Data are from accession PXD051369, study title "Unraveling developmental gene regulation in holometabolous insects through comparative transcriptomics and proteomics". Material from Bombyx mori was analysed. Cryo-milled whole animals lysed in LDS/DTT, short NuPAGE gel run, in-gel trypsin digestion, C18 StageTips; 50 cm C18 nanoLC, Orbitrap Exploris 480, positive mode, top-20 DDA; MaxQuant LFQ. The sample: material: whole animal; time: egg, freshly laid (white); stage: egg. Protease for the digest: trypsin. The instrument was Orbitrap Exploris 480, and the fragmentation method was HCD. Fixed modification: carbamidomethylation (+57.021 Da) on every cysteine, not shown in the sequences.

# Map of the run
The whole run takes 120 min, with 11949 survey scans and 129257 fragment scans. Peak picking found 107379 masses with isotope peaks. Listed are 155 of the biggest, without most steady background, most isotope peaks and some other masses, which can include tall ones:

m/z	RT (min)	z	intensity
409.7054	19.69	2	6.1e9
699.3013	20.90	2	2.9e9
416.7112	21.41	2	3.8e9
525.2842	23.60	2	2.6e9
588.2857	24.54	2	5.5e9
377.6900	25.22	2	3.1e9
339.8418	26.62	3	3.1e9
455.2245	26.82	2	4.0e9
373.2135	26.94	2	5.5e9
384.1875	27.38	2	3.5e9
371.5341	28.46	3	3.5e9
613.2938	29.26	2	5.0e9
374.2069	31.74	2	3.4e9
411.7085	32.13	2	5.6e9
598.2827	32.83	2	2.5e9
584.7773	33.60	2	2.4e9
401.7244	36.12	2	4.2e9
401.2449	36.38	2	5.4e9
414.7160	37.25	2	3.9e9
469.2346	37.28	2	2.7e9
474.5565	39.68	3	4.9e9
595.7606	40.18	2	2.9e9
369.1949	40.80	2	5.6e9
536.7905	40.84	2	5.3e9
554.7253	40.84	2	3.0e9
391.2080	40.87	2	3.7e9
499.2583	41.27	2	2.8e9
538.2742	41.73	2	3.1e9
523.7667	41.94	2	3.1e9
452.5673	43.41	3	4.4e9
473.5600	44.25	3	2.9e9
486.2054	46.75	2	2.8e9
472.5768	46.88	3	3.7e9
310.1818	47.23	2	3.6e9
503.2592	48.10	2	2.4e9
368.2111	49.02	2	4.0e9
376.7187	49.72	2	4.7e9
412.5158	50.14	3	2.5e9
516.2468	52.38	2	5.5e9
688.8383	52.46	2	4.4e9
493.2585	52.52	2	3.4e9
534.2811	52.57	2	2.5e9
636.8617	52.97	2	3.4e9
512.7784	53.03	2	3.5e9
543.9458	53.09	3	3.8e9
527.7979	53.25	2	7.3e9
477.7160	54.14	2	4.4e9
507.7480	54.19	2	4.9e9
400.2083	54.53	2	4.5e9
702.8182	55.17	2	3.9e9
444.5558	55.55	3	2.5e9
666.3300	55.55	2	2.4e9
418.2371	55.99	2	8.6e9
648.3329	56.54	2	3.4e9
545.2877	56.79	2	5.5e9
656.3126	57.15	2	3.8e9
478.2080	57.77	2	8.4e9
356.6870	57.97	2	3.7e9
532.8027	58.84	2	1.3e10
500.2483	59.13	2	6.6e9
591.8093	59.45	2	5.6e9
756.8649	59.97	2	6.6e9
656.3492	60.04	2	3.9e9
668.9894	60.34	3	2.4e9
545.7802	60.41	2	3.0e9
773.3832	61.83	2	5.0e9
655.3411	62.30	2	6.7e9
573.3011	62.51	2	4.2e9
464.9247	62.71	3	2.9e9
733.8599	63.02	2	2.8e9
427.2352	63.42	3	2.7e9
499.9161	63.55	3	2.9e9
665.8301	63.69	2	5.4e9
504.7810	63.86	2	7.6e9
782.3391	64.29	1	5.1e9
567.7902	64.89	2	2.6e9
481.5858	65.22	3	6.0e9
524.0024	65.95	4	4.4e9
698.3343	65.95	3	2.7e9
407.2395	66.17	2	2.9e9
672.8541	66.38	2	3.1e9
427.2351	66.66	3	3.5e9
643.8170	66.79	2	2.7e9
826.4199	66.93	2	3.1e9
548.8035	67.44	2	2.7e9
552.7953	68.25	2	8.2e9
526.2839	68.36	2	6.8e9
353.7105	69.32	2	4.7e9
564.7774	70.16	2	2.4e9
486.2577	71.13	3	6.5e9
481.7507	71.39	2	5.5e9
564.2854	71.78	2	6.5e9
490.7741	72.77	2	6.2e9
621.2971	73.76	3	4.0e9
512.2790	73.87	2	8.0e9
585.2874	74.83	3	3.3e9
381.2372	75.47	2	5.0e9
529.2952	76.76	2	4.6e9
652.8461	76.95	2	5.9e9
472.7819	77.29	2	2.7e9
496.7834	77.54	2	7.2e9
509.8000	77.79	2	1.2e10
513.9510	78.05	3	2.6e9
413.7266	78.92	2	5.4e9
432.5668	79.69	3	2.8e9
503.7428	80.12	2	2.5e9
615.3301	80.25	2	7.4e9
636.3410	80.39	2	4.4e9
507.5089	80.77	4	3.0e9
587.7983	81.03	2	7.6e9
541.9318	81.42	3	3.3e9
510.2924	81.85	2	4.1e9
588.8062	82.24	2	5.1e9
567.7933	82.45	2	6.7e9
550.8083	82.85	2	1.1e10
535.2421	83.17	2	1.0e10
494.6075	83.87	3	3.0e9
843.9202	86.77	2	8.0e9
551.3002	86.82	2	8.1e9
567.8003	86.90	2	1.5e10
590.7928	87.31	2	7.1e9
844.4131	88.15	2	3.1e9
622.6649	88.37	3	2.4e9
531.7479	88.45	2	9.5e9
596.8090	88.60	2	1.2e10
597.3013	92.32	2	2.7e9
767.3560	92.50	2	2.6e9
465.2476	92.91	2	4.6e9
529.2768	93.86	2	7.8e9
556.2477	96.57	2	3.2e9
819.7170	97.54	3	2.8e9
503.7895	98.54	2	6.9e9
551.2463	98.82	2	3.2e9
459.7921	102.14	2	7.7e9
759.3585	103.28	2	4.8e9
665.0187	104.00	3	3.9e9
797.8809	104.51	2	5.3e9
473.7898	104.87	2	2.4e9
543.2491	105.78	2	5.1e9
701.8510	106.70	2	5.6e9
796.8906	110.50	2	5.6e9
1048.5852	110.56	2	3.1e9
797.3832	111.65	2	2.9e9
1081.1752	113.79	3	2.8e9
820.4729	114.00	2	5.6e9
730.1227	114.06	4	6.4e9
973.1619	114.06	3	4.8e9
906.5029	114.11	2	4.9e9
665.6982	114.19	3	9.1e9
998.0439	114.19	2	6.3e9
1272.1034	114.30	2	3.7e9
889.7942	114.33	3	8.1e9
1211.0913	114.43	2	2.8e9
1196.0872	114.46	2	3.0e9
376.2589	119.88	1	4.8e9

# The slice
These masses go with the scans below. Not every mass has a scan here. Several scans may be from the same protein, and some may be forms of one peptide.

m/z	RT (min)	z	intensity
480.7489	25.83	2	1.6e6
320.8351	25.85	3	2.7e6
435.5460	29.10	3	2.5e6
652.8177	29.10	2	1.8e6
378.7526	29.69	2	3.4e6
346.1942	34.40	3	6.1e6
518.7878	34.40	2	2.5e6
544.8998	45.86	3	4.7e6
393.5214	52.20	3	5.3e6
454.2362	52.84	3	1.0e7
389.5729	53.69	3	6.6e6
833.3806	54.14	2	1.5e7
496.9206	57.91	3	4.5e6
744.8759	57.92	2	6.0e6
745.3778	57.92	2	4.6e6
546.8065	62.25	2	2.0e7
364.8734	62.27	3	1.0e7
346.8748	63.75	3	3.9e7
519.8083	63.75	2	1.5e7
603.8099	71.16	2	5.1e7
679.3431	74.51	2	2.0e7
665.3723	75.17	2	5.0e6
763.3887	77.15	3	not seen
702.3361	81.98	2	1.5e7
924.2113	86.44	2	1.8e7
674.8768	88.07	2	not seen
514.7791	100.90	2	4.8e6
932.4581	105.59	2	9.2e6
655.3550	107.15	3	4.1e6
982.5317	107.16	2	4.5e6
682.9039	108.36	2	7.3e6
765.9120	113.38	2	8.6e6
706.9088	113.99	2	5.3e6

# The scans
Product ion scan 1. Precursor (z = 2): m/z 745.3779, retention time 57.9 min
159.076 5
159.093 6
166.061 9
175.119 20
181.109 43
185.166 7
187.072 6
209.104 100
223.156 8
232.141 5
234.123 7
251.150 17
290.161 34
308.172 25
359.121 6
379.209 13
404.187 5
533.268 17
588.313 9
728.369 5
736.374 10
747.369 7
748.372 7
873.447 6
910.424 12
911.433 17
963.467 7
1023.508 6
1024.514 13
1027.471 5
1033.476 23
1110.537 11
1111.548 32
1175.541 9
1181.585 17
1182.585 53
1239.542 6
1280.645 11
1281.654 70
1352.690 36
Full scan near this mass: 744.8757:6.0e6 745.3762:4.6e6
Proposed peptides: {"HAVASLYVDEATGR selected as M+1": 0.99}
Matched peaks:
| m/z | ion |
|---|---|
| 159.08 | int(AS) |
| 175.12 | y1+ |
| 181.11 | a2+ |
| 209.10 | b2+ |
| 232.14 | y2+ |
| 290.16 | b3-H2O+ |
| 308.17 | b3+ |
| 379.21 | b4+ |
| 533.27 | y5+ |
| 736.37 | p-NH3++ |
| 747.37 | y7+ |
| 748.37 | y7+ isotope |
| 910.42 | y8+ |
| 911.43 | y8+ isotope |
| 1023.51 | y9+ |
| 1024.51 | y9+ isotope |
| 1110.54 | y10+ |
| 1111.55 | y10+ isotope |
| 1181.59 | y11+ |
| 1182.59 | y11+ isotope |
| 1280.65 | y12+ |
| 1281.65 | y12+ isotope |

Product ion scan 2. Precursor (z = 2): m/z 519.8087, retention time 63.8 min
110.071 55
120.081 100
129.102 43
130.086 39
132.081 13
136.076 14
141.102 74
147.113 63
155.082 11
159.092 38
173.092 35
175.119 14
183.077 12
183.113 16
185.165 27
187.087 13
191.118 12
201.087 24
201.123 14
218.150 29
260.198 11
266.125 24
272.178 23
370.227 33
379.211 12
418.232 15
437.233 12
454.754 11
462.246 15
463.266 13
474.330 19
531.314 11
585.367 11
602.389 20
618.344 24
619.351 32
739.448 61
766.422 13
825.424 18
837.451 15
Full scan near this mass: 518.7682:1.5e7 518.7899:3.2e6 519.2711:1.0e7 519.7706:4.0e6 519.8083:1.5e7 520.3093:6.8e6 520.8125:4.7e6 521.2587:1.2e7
Proposed peptides: {"LWHQLTLK": 0.99}
Matched peaks:
| m/z | ion |
|---|---|
| 110.07 | imm H |
| 129.10 | y1-H2O+ |
| 130.09 | y1-NH3+ |
| 147.11 | y1+ |
| 159.09 | imm W |
| 260.20 | y2+ |
| 272.18 | a2+ |
| 370.23 | y6++ |
| 379.21 | int(HQL) |
| 437.23 | b3+ |
| 454.75 | y7-NH3++ |
| 463.27 | y7++ |
| 474.33 | y4+ |
| 585.37 | y5-NH3+ |
| 602.39 | y5+ |
| 739.45 | y6+ |

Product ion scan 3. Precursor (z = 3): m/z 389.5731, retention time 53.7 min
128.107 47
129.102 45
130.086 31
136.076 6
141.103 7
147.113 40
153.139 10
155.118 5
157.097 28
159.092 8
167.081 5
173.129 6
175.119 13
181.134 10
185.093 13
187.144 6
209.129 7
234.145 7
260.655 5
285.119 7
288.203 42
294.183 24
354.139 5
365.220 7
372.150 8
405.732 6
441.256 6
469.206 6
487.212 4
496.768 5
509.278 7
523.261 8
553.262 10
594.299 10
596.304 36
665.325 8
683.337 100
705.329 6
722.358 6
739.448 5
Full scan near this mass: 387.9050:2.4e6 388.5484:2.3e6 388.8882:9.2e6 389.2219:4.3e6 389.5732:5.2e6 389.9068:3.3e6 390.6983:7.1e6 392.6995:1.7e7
Proposed peptides: {"KLWHQLTLK": 0.90}
Matched peaks:
| m/z | ion |
|---|---|
| 129.10 | y1-H2O+ |
| 130.09 | y1-NH3+ |
| 147.11 | y1+ |
| 159.09 | imm W |
| 739.45 | y6+ |

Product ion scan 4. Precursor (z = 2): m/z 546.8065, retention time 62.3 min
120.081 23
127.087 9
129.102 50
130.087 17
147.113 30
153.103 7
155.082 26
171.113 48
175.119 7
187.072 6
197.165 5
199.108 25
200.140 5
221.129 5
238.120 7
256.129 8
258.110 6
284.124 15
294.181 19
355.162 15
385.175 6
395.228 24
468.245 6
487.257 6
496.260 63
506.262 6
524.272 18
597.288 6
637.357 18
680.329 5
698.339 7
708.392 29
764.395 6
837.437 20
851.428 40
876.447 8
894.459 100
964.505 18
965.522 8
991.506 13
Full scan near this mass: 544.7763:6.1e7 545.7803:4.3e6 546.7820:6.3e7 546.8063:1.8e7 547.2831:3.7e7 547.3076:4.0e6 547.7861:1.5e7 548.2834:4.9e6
Proposed peptides: {"KLSFEEIAR": 0.90}
Matched peaks:
| m/z | ion |
|---|---|
| 120.08 | imm F |
| 175.12 | y1+ |
| 764.40 | y6+ |
| 851.43 | y7+ |
| 964.51 | y8+ |
Apparently also in the isolation window: TPGEALETFK, 2+, precursor 546.78. Ions: y1+ 147.11, b2+ 199.11, b3+ 256.13, y2+ 294.18, y3+ 395.23, y4+ 524.27, y5+ 637.36, b7+ 698.34, y6+ 708.39, y7+ 837.44, y8+ 894.46, y9+ 991.51

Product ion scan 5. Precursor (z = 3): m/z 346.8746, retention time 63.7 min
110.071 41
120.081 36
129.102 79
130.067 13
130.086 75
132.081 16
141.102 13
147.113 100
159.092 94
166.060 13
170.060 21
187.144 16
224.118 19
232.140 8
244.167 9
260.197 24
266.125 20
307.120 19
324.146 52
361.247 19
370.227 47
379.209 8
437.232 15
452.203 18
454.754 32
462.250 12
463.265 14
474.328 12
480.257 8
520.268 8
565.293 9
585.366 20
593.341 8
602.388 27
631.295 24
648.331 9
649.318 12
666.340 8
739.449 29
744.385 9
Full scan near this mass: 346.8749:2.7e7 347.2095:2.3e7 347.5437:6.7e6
The same neutral mass as scan 2, in a different charge state and at about the same time. Recurring here: scan 2's b3+, y1+, y2+, y4+, y5+, y6+, y6++ and y7++.
Proposed peptides: {"LWHQLTLK": 0.99}
Matched peaks:
| m/z | ion |
|---|---|
| 110.07 | imm H |
| 129.10 | y1-H2O+ |
| 130.09 | y1-NH3+ |
| 147.11 | y1+ |
| 159.09 | imm W |
| 260.20 | y2+ |
| 266.13 | int(HQ) |
| 324.15 | int(WH) |
| 361.25 | y3+ |
| 370.23 | y6++ |
| 379.21 | int(HQL) |
| 437.23 | b3+ |
| 452.20 | int(WHQ) |
| 454.75 | y7-NH3++ |
| 463.27 | y7++ |
| 474.33 | y4+ |
| 480.26 | int(HQLT) |
| 565.29 | b4+ |
| 585.37 | y5-NH3+ |
| 602.39 | y5+ |
| 739.45 | y6+ |

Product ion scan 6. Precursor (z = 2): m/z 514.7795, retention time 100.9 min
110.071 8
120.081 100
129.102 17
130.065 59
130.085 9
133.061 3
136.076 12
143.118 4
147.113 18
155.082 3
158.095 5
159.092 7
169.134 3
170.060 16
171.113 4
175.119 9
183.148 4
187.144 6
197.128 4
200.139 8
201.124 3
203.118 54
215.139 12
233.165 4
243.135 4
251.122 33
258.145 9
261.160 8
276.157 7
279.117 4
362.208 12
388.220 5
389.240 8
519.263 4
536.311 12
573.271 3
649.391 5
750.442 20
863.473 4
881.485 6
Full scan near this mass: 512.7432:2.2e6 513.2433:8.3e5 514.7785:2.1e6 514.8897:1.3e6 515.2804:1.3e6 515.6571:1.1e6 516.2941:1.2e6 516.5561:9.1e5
Proposed peptides: {"FMTLFLEK": 0.99}
Matched peaks:
| m/z | ion |
|---|---|
| 120.08 | imm F |
| 129.10 | y1-H2O+ |
| 130.09 | y1-NH3+ |
| 147.11 | y1+ |
| 187.14 | int(TL-CO) |
| 197.13 | int(TL-H2O) |
| 215.14 | int(TL) |
| 233.17 | int(LF-CO) |
| 243.14 | int(LE) |
| 251.12 | a2+ |
| 258.15 | y2-H2O+ |
| 261.16 | int(LF) |
| 276.16 | y2+ |
| 279.12 | b2+ |
| 362.21 | int(TLF) |
| 389.24 | y3+ |
| 536.31 | y4+ |
| 649.39 | y5+ |
| 750.44 | y6+ |
| 863.47 | y7-H2O+ |
| 881.49 | y7+ |

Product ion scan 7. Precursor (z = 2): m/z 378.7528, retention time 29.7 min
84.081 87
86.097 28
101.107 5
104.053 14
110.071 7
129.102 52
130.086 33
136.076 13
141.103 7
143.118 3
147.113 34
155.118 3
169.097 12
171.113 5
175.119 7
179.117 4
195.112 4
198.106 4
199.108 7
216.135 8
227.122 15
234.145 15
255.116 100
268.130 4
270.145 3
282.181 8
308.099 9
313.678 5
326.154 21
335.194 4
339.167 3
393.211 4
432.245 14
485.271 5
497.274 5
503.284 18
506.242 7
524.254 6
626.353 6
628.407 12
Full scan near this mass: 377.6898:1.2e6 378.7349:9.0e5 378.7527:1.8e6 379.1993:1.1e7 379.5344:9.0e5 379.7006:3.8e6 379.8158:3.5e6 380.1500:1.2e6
Proposed peptides: {"KPALLSK": 0.90}
Matched peaks:
| m/z | ion |
|---|---|
| 84.08 | imm K-NH3 |
| 86.10 | imm L/I |
| 101.11 | a1+ |
| 129.10 | y1-H2O+ |
| 130.09 | y1-NH3+ |
| 147.11 | y1+ |
| 216.14 | y2-H2O+ |
| 234.15 | y2+ |
| 282.18 | int(PAL) |
| 628.41 | y6+ |

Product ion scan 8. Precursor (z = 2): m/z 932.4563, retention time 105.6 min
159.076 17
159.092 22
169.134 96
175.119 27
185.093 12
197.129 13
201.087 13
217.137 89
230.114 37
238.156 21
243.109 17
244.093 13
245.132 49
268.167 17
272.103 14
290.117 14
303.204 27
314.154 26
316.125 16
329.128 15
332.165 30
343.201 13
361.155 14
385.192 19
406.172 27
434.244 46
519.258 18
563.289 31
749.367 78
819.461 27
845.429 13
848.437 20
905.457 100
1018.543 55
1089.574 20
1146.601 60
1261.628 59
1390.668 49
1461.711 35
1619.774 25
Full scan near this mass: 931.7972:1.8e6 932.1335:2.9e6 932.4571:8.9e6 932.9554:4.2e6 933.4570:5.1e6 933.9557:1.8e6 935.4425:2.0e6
Proposed peptides: {"LMSAAEDGALGVWEMGVK": 0.99}
Matched peaks:
| m/z | ion |
|---|---|
| 159.08 | int(SA) |
| 159.09 | imm W |
| 201.09 | int(AE) |
| 217.14 | a2+ |
| 230.11 | int(SAA) |
| 244.09 | int(DGA) |
| 245.13 | b2+ |
| 290.12 | int(MSA) |
| 303.20 | y3+ |
| 314.15 | b3-H2O+ |
| 332.17 | b3+ |
| 361.16 | int(MSAA) |
| 385.19 | b4-H2O+ |
| 434.24 | y4+ |
| 563.29 | y5+ |
| 749.37 | y6+ |
| 848.44 | y7+ |
| 905.46 | y8+ |
| 1018.54 | y9+ |
| 1089.57 | y10+ |
| 1146.60 | y11+ |
| 1261.63 | y12+ |
| 1390.67 | y13+ |
| 1461.71 | y14+ |
| 1619.77 | y16+ |

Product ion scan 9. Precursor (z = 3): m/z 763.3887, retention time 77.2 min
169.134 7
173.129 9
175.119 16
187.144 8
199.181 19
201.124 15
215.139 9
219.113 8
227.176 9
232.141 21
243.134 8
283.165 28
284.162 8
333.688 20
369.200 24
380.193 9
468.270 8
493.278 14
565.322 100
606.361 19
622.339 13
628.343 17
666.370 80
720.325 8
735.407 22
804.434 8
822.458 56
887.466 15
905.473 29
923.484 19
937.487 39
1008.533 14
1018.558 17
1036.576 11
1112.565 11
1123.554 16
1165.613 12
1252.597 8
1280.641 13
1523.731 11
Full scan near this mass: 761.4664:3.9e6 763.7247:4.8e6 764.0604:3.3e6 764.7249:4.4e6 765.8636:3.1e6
Proposed peptides: {"IIEHLESTLEDADGVTPVHGR": 0.99}
Matched peaks:
| m/z | ion |
|---|---|
| 173.13 | int(VT-CO) |
| 175.12 | y1+ |
| 187.14 | int(TL-CO) |
| 199.18 | a2+ |
| 201.12 | int(VT) |
| 215.14 | int(TL) |
| 227.18 | b2+ |
| 232.14 | y2+ |
| 243.13 | int(IE) |
| 283.17 | y5++ |
| 333.69 | y6++ |
| 369.20 | y3+ |
| 380.19 | int(IEH) |
| 468.27 | y4+ |
| 493.28 | b4+ |
| 565.32 | y5+ |
| 606.36 | b5+ |
| 666.37 | y6+ |
| 735.41 | b6+ |
| 804.43 | b7-H2O+ |
| 822.46 | y8+ |
| 905.47 | b8-H2O+ |
| 923.48 | b8+ |
| 937.49 | y9+ |
| 1008.53 | y10+ |
| 1018.56 | b9-H2O+ |
| 1036.58 | b9+ |
| 1123.55 | y11+ |
| 1165.61 | b10+ |
| 1252.60 | y12+ |
| 1280.64 | b11+ |
| 1523.73 | b14+ |

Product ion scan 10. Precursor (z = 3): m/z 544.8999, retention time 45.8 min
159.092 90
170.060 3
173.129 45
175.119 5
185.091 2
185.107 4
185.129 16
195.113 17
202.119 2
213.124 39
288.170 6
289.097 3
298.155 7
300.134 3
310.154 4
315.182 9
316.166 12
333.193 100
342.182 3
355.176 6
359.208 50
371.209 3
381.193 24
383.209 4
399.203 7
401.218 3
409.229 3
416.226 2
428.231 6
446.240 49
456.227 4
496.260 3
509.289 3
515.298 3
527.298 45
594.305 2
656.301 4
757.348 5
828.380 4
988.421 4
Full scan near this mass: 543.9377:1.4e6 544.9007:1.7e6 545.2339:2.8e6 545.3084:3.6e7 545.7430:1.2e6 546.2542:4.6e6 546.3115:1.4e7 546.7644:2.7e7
Proposed peptides: {"WCGAAVCATCSPHR": 0.99}
Matched peaks:
| m/z | ion |
|---|---|
| 159.09 | imm W |
| 175.12 | y1+ |
| 409.23 | y3+ |
| 496.26 | y4+ |
| 656.30 | y5+ |
| 757.35 | y6+ |
| 828.38 | y7+ |
| 988.42 | y8+ |

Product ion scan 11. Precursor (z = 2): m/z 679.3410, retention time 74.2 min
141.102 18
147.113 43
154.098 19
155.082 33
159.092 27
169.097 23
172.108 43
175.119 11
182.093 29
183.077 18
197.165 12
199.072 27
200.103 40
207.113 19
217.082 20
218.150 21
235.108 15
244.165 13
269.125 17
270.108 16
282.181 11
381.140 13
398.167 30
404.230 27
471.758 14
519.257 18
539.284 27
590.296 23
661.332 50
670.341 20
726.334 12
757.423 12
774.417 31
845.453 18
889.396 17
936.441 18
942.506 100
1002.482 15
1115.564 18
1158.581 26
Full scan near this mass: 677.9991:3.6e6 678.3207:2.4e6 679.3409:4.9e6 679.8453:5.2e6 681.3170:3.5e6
Proposed peptides: {"QASEPALAADWAK": 0.99}
Matched peaks:
| m/z | ion |
|---|---|
| 141.10 | int(PA-CO) |
| 147.11 | y1+ |
| 159.09 | imm W |
| 169.10 | int(PA) |
| 172.11 | a2+ |
| 182.09 | b2-H2O+ |
| 183.08 | b2-NH3+ |
| 199.07 | int(SE-H2O) |
| 200.10 | b2+ |
| 217.08 | int(SE) |
| 218.15 | y2+ |
| 269.13 | b3-H2O+ |
| 270.11 | b3-NH3+ |
| 282.18 | int(PAL) |
| 398.17 | b4-H2O+ |
| 404.23 | y3+ |
| 471.76 | y9++ |
| 519.26 | y4+ |
| 539.28 | int(PALAAD) |
| 590.30 | y5+ |
| 661.33 | y6+ |
| 670.34 | p-H2O++ |
| 774.42 | y7+ |
| 845.45 | y8+ |
| 936.44 | b10-H2O+ |
| 942.51 | y9+ |
| 1158.58 | y11+ |
Apparently also in the isolation window: KLILYSTDEFK, 2+, precursor 678.87. Ions: y6+ 726.33, y7+ 889.40, y8+ 1002.48, y9+ 1115.56

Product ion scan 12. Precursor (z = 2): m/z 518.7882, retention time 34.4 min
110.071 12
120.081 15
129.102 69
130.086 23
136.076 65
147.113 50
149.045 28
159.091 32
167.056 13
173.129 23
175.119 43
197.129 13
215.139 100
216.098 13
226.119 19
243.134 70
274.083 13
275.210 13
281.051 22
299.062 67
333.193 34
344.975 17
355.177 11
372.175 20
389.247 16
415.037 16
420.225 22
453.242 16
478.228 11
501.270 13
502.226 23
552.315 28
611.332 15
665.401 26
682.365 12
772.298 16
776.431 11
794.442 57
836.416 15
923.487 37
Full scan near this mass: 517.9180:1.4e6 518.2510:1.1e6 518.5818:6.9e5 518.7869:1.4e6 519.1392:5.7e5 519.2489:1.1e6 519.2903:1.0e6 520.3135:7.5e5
Proposed peptides: {"LEELYNKK": 0.99}
Matched peaks:
| m/z | ion |
|---|---|
| 129.10 | y1-H2O+ |
| 130.09 | y1-NH3+ |
| 136.08 | imm Y |
| 147.11 | y1+ |
| 215.14 | a2+ |
| 243.13 | b2+ |
| 275.21 | y2+ |
| 372.18 | b3+ |
| 389.25 | y3+ |
| 453.24 | y7-H2O++ |
| 552.32 | y4+ |
| 665.40 | y5+ |
| 776.43 | y6-H2O+ |
| 794.44 | y6+ |
| 923.49 | y7+ |

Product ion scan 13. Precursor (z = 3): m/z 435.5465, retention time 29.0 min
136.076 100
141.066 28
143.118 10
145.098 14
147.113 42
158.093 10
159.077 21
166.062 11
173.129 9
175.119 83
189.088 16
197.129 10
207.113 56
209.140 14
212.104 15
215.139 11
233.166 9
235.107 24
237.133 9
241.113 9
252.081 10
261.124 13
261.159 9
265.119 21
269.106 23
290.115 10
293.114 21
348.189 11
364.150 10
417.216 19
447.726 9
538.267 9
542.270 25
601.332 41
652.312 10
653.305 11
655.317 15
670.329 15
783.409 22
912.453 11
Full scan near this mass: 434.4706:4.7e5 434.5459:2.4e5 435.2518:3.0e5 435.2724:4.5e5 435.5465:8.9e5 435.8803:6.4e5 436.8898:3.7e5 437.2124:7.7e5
Proposed peptides: {"GTAYELQGHSNK": 0.99}
Matched peaks:
| m/z | ion |
|---|---|
| 136.08 | imm Y |
| 141.07 | b2-H2O+ |
| 147.11 | y1+ |
| 159.08 | b2+ |
| 207.11 | int(AY-CO) |
| 212.10 | b3-H2O+ |
| 235.11 | int(AY) |
| 261.16 | y2+ |
| 265.12 | int(YE-CO) |
| 293.11 | int(YE) |
| 348.19 | y3+ |
| 364.15 | int(AYE) |
| 447.73 | y8-H2O++ |
| 538.27 | y9++ |
| 542.27 | y5+ |
| 652.31 | y6-H2O+ |
| 653.31 | y6-NH3+ |
| 670.33 | y6+ |
| 783.41 | y7+ |
| 912.45 | y8+ |

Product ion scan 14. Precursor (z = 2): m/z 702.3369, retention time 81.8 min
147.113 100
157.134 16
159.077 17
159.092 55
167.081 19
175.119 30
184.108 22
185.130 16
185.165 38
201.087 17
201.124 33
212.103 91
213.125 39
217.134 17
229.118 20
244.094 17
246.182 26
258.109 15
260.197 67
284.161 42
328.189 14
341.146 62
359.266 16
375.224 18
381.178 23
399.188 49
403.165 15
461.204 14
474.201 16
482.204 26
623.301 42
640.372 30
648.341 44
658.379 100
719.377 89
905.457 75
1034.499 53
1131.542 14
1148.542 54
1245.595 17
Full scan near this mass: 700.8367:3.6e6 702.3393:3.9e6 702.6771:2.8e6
Proposed peptides: {"GTPNEWACELVK": 0.99}
Matched peaks:
| m/z | ion |
|---|---|
| 147.11 | y1+ |
| 159.08 | b2+ |
| 159.09 | imm W |
| 184.11 | int(PN-CO) |
| 212.10 | int(PN) |
| 244.09 | int(NE) |
| 246.18 | y2+ |
| 341.15 | int(PNE) |
| 359.27 | y3+ |
| 403.17 | int(CEL) |
| 474.20 | int(ACEL) |
| 623.30 | y10++ |
| 648.34 | y5+ |
| 719.38 | y6+ |
| 905.46 | y7+ |
| 1034.50 | y8+ |
| 1148.54 | y9+ |
| 1245.60 | y10+ |

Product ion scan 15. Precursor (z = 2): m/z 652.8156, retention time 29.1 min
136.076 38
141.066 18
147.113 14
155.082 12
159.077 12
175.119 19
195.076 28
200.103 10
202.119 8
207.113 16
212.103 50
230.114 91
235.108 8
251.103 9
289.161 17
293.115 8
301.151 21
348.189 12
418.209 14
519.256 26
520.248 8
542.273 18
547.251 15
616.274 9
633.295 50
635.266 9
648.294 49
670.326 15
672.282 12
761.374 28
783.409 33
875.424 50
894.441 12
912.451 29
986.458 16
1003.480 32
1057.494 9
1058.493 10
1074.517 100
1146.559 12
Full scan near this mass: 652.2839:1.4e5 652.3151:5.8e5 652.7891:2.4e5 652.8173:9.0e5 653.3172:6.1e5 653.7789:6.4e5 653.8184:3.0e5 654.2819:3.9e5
Same neutral mass as scan 13, in a different charge state and at about the same time. The peaks in common include that scan's b2+, y1+, y3+, y5+, y6+, y7+ and y8+.
Proposed peptides: {"GTAYELQGHSNK": 0.99}
Matched peaks:
| m/z | ion |
|---|---|
| 136.08 | imm Y |
| 141.07 | b2-H2O+ |
| 147.11 | y1+ |
| 159.08 | b2+ |
| 202.12 | a3+ |
| 207.11 | int(AY-CO) |
| 212.10 | b3-H2O+ |
| 230.11 | b3+ |
| 235.11 | int(AY) |
| 293.12 | int(YE) |
| 348.19 | y3+ |
| 542.27 | y5+ |
| 670.33 | y6+ |
| 783.41 | y7+ |
| 894.44 | y8-H2O+ |
| 912.45 | y8+ |
| 1057.49 | y9-H2O+ |
| 1058.49 | y9-NH3+ |
| 1146.56 | y10+ |
Apparently also in the isolation window: TQAQNLTEENR, 2+, precursor 652.32. Ions: y1+ 175.12, y2+ 289.16, b3+ 301.15, y3+ 418.21, y4+ 547.25, y5+ 648.29, y7+ 875.42, y8+ 1003.48, y9+ 1074.52

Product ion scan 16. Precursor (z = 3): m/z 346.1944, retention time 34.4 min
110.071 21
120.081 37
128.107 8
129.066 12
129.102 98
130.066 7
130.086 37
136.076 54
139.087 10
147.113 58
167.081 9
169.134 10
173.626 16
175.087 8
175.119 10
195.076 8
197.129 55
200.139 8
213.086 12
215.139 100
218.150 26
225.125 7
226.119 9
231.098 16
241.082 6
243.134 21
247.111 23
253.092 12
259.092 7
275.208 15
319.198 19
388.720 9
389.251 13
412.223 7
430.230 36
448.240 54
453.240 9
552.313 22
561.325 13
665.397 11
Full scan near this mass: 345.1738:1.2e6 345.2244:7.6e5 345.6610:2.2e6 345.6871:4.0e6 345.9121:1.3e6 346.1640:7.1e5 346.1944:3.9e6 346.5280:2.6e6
The same neutral mass as scan 12, at another charge and at about the same time. Recurring here: that scan's b2+, y1+, y2+, y3+, y4+ and y5+.
Proposed peptides: {"LEELYNKK": 0.99}
Matched peaks:
| m/z | ion |
|---|---|
| 129.10 | y1-H2O+ |
| 130.09 | y1-NH3+ |
| 136.08 | imm Y |
| 147.11 | y1+ |
| 215.14 | a2+ |
| 225.13 | b2-H2O+ |
| 243.13 | b2+ |
| 275.21 | y2+ |
| 388.72 | y6-H2O++ |
| 389.25 | y3+ |
| 453.24 | y7-H2O++ |
| 552.31 | y4+ |
| 665.40 | y5+ |

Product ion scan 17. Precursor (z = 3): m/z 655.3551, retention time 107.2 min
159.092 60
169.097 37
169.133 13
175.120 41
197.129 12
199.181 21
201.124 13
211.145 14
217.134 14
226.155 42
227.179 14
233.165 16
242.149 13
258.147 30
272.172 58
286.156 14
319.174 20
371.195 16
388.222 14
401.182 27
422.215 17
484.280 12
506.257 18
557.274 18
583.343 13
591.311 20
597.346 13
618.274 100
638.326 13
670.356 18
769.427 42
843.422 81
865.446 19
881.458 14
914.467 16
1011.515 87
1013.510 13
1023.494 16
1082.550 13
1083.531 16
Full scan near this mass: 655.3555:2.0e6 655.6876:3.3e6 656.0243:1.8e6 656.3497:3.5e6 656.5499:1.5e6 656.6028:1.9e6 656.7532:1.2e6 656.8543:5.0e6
Proposed peptides: {"VWDVGVLLAPAPKPGTSEQ": 0.99}
Matched peaks:
| m/z | ion |
|---|---|
| 159.09 | imm W |
| 169.10 | int(AP) |
| 226.16 | int(PK) |
| 286.16 | b2+ |
| 371.20 | int(DVGV) |
| 401.18 | b3+ |
| 422.22 | y8++ |
| 506.26 | y10++ |
| 557.27 | b5+ |
| 618.27 | y6+ |
| 638.33 | b6-H2O+ |
| 769.43 | b7+ |
| 843.42 | y8+ |
| 914.47 | y9+ |
| 1011.52 | y10+ |
| 1082.55 | y11+ |

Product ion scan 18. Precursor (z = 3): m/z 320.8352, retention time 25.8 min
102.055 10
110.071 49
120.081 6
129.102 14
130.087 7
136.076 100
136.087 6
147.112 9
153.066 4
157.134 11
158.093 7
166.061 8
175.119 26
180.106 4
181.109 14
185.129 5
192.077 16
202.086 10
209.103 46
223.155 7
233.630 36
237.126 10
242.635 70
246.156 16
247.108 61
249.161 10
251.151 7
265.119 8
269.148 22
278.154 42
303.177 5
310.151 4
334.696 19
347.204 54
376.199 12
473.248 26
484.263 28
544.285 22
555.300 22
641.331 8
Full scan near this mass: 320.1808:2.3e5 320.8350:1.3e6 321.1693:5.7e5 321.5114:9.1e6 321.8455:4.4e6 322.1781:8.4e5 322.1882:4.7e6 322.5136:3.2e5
Proposed peptides: {"EYLAHTAR": 0.99}
Matched peaks:
| m/z | ion |
|---|---|
| 102.06 | a1+ |
| 110.07 | imm H |
| 136.08 | imm Y |
| 157.13 | int(LA-CO) |
| 158.09 | y1-NH3+ |
| 175.12 | y1+ |
| 181.11 | int(AH-CO) |
| 185.13 | int(LA) |
| 209.10 | int(AH) |
| 233.63 | y4-H2O++ |
| 242.64 | y4++ |
| 246.16 | y2+ |
| 265.12 | a2+ |
| 269.15 | y5-H2O++ |
| 278.15 | y5++ |
| 310.15 | int(AHT) |
| 334.70 | y6++ |
| 347.20 | y3+ |
| 484.26 | y4+ |
| 555.30 | y5+ |

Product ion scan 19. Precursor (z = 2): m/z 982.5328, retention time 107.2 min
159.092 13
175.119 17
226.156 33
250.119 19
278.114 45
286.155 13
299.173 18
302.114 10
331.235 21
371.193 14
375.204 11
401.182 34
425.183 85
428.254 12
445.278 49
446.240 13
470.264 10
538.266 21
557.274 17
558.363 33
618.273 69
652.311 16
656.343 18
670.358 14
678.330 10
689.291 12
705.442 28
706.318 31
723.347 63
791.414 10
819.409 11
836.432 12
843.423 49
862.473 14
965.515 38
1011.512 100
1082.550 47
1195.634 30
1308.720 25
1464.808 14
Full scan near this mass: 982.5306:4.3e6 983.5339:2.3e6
Same neutral mass as scan 17, in a different charge state and at about the same time. Recurring here: that scan's b2+, b3+, b5+, y6+, y8+, y10+ and y11+.
Proposed peptides: {"VWDVGVLLAPAPKPGTSEQ": 0.99}
Matched peaks:
| m/z | ion |
|---|---|
| 159.09 | imm W |
| 286.16 | b2+ |
| 371.19 | int(DVGV) |
| 401.18 | b3+ |
| 557.27 | b5+ |
| 618.27 | y6+ |
| 656.34 | b6+ |
| 843.42 | y8+ |
| 1011.51 | y10+ |
| 1082.55 | y11+ |
| 1195.63 | y12+ |
| 1308.72 | y13+ |
| 1464.81 | y15+ |

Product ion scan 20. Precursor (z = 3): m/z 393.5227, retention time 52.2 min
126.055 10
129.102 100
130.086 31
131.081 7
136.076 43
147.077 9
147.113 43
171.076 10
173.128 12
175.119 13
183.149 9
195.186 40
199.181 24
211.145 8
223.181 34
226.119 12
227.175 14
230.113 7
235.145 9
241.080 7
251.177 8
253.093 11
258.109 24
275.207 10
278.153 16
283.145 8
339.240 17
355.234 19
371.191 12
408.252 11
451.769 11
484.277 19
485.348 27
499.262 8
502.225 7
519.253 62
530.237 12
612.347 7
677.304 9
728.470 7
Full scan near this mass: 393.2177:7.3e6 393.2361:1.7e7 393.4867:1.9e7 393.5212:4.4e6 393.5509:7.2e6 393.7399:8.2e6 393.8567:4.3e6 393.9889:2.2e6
Proposed peptides: {"ESLATFHDMK": 0.90}
Matched peaks:
| m/z | ion |
|---|---|
| 129.10 | y1-H2O+ |
| 130.09 | y1-NH3+ |
| 147.11 | y1+ |
| 278.15 | y2+ |
| 530.24 | y4+ |
| 677.30 | y5+ |
Apparently also in the isolation window: LLQELASSDKPLKK, 4+, precursor 393.24. Ions: b2+ 227.18, y2+ 275.21, b3+ 355.23, b4+ 484.28, y4+ 485.35, y6+ 728.47

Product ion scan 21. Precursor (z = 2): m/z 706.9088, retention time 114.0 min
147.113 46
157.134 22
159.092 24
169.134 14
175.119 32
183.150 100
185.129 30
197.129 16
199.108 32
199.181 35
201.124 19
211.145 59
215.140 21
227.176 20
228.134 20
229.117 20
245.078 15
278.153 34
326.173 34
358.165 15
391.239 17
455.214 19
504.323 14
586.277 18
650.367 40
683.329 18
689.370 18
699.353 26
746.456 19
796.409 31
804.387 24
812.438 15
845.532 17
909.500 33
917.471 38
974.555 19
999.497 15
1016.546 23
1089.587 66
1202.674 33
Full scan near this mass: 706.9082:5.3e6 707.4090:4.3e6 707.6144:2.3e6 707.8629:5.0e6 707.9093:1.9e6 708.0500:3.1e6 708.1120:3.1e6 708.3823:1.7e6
Proposed peptides: {"IPLDEVELLIMK": 0.99}
Matched peaks:
| m/z | ion |
|---|---|
| 147.11 | y1+ |
| 183.15 | a2+ |
| 199.18 | int(LL-CO) |
| 201.12 | int(LD-CO) |
| 211.15 | b2+ |
| 227.18 | int(LL) |
| 229.12 | int(LD) |
| 245.08 | int(DE) |
| 278.15 | y2+ |
| 326.17 | int(PLD) |
| 358.17 | int(LDE) |
| 391.24 | y3+ |
| 455.21 | int(PLDE) |
| 504.32 | y4+ |
| 650.37 | y11++ |
| 683.33 | int(PLDEVE) |
| 746.46 | y6+ |
| 796.41 | b7+ |
| 909.50 | b8+ |
| 974.56 | y8+ |
| 1089.59 | y9+ |
| 1202.67 | y10+ |

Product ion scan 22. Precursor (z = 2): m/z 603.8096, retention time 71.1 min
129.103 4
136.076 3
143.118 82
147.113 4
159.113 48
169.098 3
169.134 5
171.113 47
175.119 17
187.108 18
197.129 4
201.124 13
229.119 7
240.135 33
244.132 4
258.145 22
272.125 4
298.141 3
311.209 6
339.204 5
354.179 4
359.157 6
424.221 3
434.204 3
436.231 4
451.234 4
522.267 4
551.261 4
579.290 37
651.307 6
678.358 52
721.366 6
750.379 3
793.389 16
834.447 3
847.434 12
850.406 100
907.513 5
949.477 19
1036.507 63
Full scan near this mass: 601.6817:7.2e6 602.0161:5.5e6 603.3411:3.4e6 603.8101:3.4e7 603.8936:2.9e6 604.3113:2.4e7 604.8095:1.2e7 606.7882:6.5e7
Proposed peptides: {"AVSVGDVGAFER": 0.99}
Matched peaks:
| m/z | ion |
|---|---|
| 143.12 | a2+ |
| 159.11 | int(VS-CO) |
| 169.10 | int(VS-H2O) |
| 171.11 | b2+ |
| 175.12 | y1+ |
| 187.11 | int(VS) |
| 240.14 | b3-H2O+ |
| 244.13 | int(SVG) |
| 258.15 | b3+ |
| 272.13 | int(VGD) |
| 339.20 | b4-H2O+ |
| 359.16 | int(SVGD) |
| 434.20 | y3-NH3+ |
| 451.23 | y3+ |
| 522.27 | y4+ |
| 579.29 | y5+ |
| 678.36 | y6+ |
| 793.39 | y7+ |
| 850.41 | y8+ |
| 949.48 | y9+ |
| 1036.51 | y10+ |

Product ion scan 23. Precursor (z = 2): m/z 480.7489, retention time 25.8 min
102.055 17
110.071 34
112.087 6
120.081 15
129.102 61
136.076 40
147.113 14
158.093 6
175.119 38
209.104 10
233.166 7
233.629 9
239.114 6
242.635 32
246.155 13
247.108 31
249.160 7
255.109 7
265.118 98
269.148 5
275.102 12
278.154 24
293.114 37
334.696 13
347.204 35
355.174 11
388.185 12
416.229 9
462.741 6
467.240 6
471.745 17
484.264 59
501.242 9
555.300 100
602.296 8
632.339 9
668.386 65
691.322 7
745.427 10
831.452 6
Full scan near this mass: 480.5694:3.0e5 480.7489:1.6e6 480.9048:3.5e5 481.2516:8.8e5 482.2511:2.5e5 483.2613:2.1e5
The same neutral mass as scan 18, at another charge and at about the same time. Recurring here: scan 18's y1+, y2+, y3+, y4+, y4++, y5+, y5++ and y6++.
Proposed peptides: {"EYLAHTAR": 0.99}
Matched peaks:
| m/z | ion |
|---|---|
| 102.06 | a1+ |
| 110.07 | imm H |
| 112.09 | imm R-NH3 |
| 136.08 | imm Y |
| 158.09 | y1-NH3+ |
| 175.12 | y1+ |
| 209.10 | int(AH) |
| 233.63 | y4-H2O++ |
| 239.11 | int(HT) |
| 242.64 | y4++ |
| 246.16 | y2+ |
| 265.12 | a2+ |
| 269.15 | y5-H2O++ |
| 275.10 | b2-H2O+ |
| 278.15 | y5++ |
| 293.11 | b2+ |
| 334.70 | y6++ |
| 347.20 | y3+ |
| 388.19 | b3-H2O+ |
| 416.23 | y7++ |
| 467.24 | y4-NH3+ |
| 471.75 | p-H2O++ |
| 484.26 | y4+ |
| 555.30 | y5+ |
| 668.39 | y6+ |
| 831.45 | y7+ |

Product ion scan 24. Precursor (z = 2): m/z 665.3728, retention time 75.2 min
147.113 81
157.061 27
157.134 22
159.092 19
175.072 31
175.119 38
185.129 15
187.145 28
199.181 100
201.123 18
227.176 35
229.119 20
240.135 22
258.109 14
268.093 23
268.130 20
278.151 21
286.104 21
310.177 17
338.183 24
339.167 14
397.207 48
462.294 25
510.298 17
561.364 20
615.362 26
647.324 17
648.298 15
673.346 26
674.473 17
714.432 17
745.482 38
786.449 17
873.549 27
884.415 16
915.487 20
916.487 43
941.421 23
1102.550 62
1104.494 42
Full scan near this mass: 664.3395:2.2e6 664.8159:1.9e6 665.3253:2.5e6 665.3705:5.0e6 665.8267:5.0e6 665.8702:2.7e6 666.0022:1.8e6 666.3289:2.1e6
Proposed peptides: {"LDNNGAALVTTLK": 0.99}
Matched peaks:
| m/z | ion |
|---|---|
| 147.11 | y1+ |
| 201.12 | a2+ |
| 229.12 | b2+ |
| 462.29 | y4+ |
| 561.36 | y5+ |
| 745.48 | y7+ |
| 873.55 | y9+ |

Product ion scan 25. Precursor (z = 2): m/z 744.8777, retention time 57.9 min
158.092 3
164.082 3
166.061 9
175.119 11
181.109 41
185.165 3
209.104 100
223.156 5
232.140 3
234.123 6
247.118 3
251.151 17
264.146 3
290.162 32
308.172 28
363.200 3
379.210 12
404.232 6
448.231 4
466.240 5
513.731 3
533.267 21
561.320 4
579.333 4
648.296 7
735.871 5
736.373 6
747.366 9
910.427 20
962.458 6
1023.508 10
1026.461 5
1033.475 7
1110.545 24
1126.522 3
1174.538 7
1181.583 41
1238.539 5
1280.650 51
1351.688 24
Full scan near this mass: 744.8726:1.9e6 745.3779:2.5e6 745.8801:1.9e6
Proposed peptides: {"HAVASLYVDEATGR": 0.99}
Matched peaks:
| m/z | ion |
|---|---|
| 158.09 | y1-NH3+ |
| 175.12 | y1+ |
| 181.11 | a2+ |
| 209.10 | b2+ |
| 232.14 | y2+ |
| 290.16 | b3-H2O+ |
| 308.17 | b3+ |
| 379.21 | b4+ |
| 448.23 | b5-H2O+ |
| 466.24 | b5+ |
| 533.27 | y5+ |
| 561.32 | b6-H2O+ |
| 648.30 | y6+ |
| 735.87 | p-H2O++ |
| 736.37 | p-H2O++ isotope |
| 747.37 | y7+ |
| 910.43 | y8+ |
| 1023.51 | y9+ |
| 1110.55 | y10+ |
| 1181.58 | y11+ |
| 1280.65 | y12+ |
| 1351.69 | y13+ |

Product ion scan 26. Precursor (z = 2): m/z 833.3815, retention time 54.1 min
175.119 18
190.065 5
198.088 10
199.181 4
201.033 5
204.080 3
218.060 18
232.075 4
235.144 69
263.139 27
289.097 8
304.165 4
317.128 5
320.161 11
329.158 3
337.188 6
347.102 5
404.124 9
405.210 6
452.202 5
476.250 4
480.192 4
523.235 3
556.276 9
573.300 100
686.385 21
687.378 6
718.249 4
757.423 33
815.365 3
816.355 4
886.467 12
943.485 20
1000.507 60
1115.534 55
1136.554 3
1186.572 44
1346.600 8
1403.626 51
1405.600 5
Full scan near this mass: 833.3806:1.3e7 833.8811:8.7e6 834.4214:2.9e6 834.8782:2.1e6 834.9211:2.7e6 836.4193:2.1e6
Proposed peptides: {"YVGCADGGEALPATER": 0.99}
Matched peaks:
| m/z | ion |
|---|---|
| 175.12 | y1+ |
| 190.07 | int(GC-CO) |
| 204.08 | int(CA-CO) |
| 218.06 | int(GC) |
| 232.08 | int(CA) |
| 235.14 | a2+ |
| 263.14 | b2+ |
| 289.10 | int(GCA) |
| 304.17 | y2+ |
| 317.13 | int(VGC) |
| 320.16 | b3+ |
| 347.10 | int(CAD) |
| 404.12 | int(GCAD) |
| 405.21 | y3+ |
| 476.25 | y4+ |
| 480.19 | b4+ |
| 556.28 | y5-NH3+ |
| 573.30 | y5+ |
| 686.39 | y6+ |
| 757.42 | y7+ |
| 886.47 | y8+ |
| 943.49 | y9+ |
| 1000.51 | y10+ |
| 1115.53 | y11+ |
| 1186.57 | y12+ |
| 1346.60 | y13+ |
| 1403.63 | y14+ |

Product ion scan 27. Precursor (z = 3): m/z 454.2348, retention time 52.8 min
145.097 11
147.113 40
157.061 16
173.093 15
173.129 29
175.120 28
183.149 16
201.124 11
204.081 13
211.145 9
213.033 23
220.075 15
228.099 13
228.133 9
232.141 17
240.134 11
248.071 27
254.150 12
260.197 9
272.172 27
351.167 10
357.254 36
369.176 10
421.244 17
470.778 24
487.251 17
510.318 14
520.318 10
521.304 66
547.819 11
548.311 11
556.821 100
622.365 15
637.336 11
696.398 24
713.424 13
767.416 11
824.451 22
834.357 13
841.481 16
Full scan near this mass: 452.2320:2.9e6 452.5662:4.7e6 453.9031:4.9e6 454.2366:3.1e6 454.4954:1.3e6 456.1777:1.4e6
Proposed peptides: {"SCATVQWVRPR selected as M+1": 0.90}
Matched peaks:
| m/z | ion |
|---|---|
| 145.10 | int(AT-CO) |
| 173.09 | int(AT) |
| 173.13 | int(TV-CO) |
| 175.12 | y1+ |
| 201.12 | int(TV) |
| 220.08 | a2+ |
| 228.13 | int(VQ) |
| 248.07 | b2+ |
| 272.17 | y2+ |
| 421.24 | y6++ |
| 470.78 | y7++ |
| 510.32 | y4-NH3+ |
| 521.30 | y8++ |
| 547.82 | y9-H2O++ |
| 548.31 | y9-NH3++ |
| 556.82 | y9++ |
| 696.40 | y5-NH3+ |
| 713.42 | y5+ |
| 824.45 | y6-NH3+ |
| 841.48 | y6+ |

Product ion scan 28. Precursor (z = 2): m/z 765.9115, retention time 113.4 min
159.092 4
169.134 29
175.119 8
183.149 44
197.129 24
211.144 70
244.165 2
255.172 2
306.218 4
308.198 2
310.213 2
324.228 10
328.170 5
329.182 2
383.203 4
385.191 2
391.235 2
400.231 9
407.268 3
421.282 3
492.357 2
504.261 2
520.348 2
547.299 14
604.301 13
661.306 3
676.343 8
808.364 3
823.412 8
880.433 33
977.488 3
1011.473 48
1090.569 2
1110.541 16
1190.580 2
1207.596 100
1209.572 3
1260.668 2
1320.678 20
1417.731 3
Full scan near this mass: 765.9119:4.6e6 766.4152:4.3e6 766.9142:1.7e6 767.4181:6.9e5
Proposed peptides: {"LPLPVMGFEFPQR": 0.99}
Matched peaks:
| m/z | ion |
|---|---|
| 169.13 | int(PV-CO) |
| 175.12 | y1+ |
| 183.15 | a2+ |
| 197.13 | int(PV) |
| 211.14 | b2+ |
| 306.22 | b3-H2O+ |
| 308.20 | int(PLP) |
| 310.21 | int(LPV) |
| 324.23 | b3+ |
| 328.17 | int(PVM) |
| 383.20 | y3-NH3+ |
| 385.19 | int(PVMG) |
| 400.23 | y3+ |
| 407.27 | int(PLPV) |
| 421.28 | b4+ |
| 492.36 | a5+ |
| 520.35 | b5+ |
| 547.30 | y4+ |
| 604.30 | y10++ |
| 661.31 | int(PVMGFE) |
| 676.34 | y5+ |
| 823.41 | y6+ |
| 880.43 | y7+ |
| 1011.47 | y8+ |
| 1110.54 | y9+ |
| 1207.60 | y10+ |
| 1320.68 | y11+ |
| 1417.73 | y12+ |

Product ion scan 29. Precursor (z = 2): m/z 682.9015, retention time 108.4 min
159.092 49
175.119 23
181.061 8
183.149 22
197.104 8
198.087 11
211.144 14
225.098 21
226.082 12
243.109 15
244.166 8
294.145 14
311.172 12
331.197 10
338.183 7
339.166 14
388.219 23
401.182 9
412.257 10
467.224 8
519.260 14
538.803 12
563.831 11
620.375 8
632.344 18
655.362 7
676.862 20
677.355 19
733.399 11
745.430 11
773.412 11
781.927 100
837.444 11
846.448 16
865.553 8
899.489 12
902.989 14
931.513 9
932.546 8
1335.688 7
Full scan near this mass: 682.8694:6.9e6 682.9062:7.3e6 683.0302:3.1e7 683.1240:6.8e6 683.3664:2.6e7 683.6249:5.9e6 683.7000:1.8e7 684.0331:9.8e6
Relative to scan 17, the neutral mass is about 599.26 Da lighter. Shared peaks include scan 17's b3+. Shifted by that mass: that scan's y8+ to 244.17 (y2+ here), y10+ to 412.26 (y4+ here).
Proposed peptides: {"VWDVGVLLAPAPK": 0.60}
Matched peaks:
| m/z | ion |
|---|---|
| 159.09 | imm W |
| 244.17 | y2+ |
| 401.18 | b3+ |
| 412.26 | y4+ |
| 865.55 | y9+ |

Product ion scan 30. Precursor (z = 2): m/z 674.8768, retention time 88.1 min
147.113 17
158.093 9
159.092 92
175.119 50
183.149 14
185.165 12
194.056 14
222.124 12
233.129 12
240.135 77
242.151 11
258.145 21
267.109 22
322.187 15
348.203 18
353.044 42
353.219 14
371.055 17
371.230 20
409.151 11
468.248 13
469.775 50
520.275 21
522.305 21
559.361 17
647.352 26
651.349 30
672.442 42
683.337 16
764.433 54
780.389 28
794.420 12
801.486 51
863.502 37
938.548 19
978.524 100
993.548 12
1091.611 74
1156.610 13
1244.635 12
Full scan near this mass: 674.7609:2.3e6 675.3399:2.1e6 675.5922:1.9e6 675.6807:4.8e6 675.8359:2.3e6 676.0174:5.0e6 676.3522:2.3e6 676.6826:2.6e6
Proposed peptides: no peptide assigned

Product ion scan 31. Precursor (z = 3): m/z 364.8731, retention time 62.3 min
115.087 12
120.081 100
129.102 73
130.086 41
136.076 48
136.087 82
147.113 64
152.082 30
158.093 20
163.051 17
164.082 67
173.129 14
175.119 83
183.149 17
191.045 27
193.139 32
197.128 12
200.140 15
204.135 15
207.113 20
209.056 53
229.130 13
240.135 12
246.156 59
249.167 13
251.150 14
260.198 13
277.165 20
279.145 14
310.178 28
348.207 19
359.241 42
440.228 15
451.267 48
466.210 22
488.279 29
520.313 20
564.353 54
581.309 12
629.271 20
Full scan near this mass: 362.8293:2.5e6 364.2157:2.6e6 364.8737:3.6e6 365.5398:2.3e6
Proposed peptides: {"KLSFEEIAR": 0.99}
Matched peaks:
| m/z | ion |
|---|---|
| 120.08 | imm F |
| 158.09 | y1-NH3+ |
| 175.12 | y1+ |
| 229.13 | y2-NH3+ |
| 246.16 | y2+ |
| 359.24 | y3+ |
| 488.28 | y4+ |

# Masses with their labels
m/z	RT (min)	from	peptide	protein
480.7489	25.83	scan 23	EYLAHTAR	FYVE-type domain-containing protein (A0A8R2LUL6)
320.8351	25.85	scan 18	EYLAHTAR	FYVE-type domain-containing protein (A0A8R2LUL6)
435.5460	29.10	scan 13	GTAYELQGHSNK	FYVE-type domain-containing protein (A0A8R2LUL6)
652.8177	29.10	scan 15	GTAYELQGHSNK	FYVE-type domain-containing protein (A0A8R2LUL6)
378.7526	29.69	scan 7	KPALLSK	FYVE-type domain-containing protein (A0A8R2LUL6)
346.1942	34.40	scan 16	LEELYNKK	26S proteasome non-ATPase regulatory subunit 13 (Q2F5J1)
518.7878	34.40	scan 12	LEELYNKK	26S proteasome non-ATPase regulatory subunit 13 (Q2F5J1)
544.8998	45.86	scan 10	WCGAAVCATCSPHR	FYVE-type domain-containing protein (A0A8R2LUL6)
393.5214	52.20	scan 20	ESLATFHDMK	FYVE-type domain-containing protein (A0A8R2LUL6)
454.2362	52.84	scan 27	SCATVQWVRPR selected as M+1	26S proteasome non-ATPase regulatory subunit 13 (Q2F5J1)
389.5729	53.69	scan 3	KLWHQLTLK	26S proteasome non-ATPase regulatory subunit 13 (Q2F5J1)
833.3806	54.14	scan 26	YVGCADGGEALPATER	26S proteasome non-ATPase regulatory subunit 13 (Q2F5J1)
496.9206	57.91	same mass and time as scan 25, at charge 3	HAVASLYVDEATGR	FYVE-type domain-containing protein (A0A8R2LUL6)
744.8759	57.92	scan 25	HAVASLYVDEATGR	FYVE-type domain-containing protein (A0A8R2LUL6)
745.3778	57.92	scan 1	HAVASLYVDEATGR selected as M+1	FYVE-type domain-containing protein (A0A8R2LUL6)
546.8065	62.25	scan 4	KLSFEEIAR	26S proteasome non-ATPase regulatory subunit 13 (Q2F5J1)
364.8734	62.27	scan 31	KLSFEEIAR	26S proteasome non-ATPase regulatory subunit 13 (Q2F5J1)
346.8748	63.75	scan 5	LWHQLTLK	26S proteasome non-ATPase regulatory subunit 13 (Q2F5J1)
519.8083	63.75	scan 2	LWHQLTLK	26S proteasome non-ATPase regulatory subunit 13 (Q2F5J1)
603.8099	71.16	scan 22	AVSVGDVGAFER	26S proteasome non-ATPase regulatory subunit 13 (Q2F5J1)
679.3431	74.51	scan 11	QASEPALAADWAK	26S proteasome non-ATPase regulatory subunit 13 (Q2F5J1)
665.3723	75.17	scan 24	LDNNGAALVTTLK	FYVE-type domain-containing protein (A0A8R2LUL6)
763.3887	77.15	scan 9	IIEHLESTLEDADGVTPVHGR	26S proteasome non-ATPase regulatory subunit 13 (Q2F5J1)
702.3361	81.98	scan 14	GTPNEWACELVK	26S proteasome non-ATPase regulatory subunit 13 (Q2F5J1)
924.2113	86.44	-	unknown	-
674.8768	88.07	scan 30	unknown	-
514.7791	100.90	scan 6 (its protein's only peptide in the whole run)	FMTLFLEK	MPN domain-containing protein (A0A8R2HSA5) (rests on one peptide)
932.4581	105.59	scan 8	LMSAAEDGALGVWEMGVK	FYVE-type domain-containing protein (A0A8R2LUL6)
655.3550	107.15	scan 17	VWDVGVLLAPAPKPGTSEQ	FYVE-type domain-containing protein (A0A8R2LUL6)
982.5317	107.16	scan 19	VWDVGVLLAPAPKPGTSEQ	FYVE-type domain-containing protein (A0A8R2LUL6)
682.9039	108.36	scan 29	VWDVGVLLAPAPK (uncertain)	FYVE-type domain-containing protein (A0A8R2LUL6), if the peptide is right
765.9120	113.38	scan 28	LPLPVMGFEFPQR	FYVE-type domain-containing protein (A0A8R2LUL6)
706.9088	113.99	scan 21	IPLDEVELLIMK	26S proteasome non-ATPase regulatory subunit 13 (Q2F5J1)

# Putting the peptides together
- Scans 1, 7, 8, 10, 13, 15, 17, 18, 19, 20, 23, 24, 25 and 28: 10 peptides of FYVE-type domain-containing protein (A0A8R2LUL6). These scans cover residues 21-27, 117-124, 192-204, 241-252, 265-282, 324-350, 365-388 and 400-418 of its 418 residues. Scan 29 may belong here too.
- Scans 2, 3, 4, 5, 9, 11, 12, 14, 16, 21, 22, 26, 27 and 31: 11 peptides of 26S proteasome non-ATPase regulatory subunit 13 (693113, Q2F5J1). These scans cover residues 19-47, 142-162, 187-202, 236-259, 298-306, 310-321 and 337-347 of its 385 residues.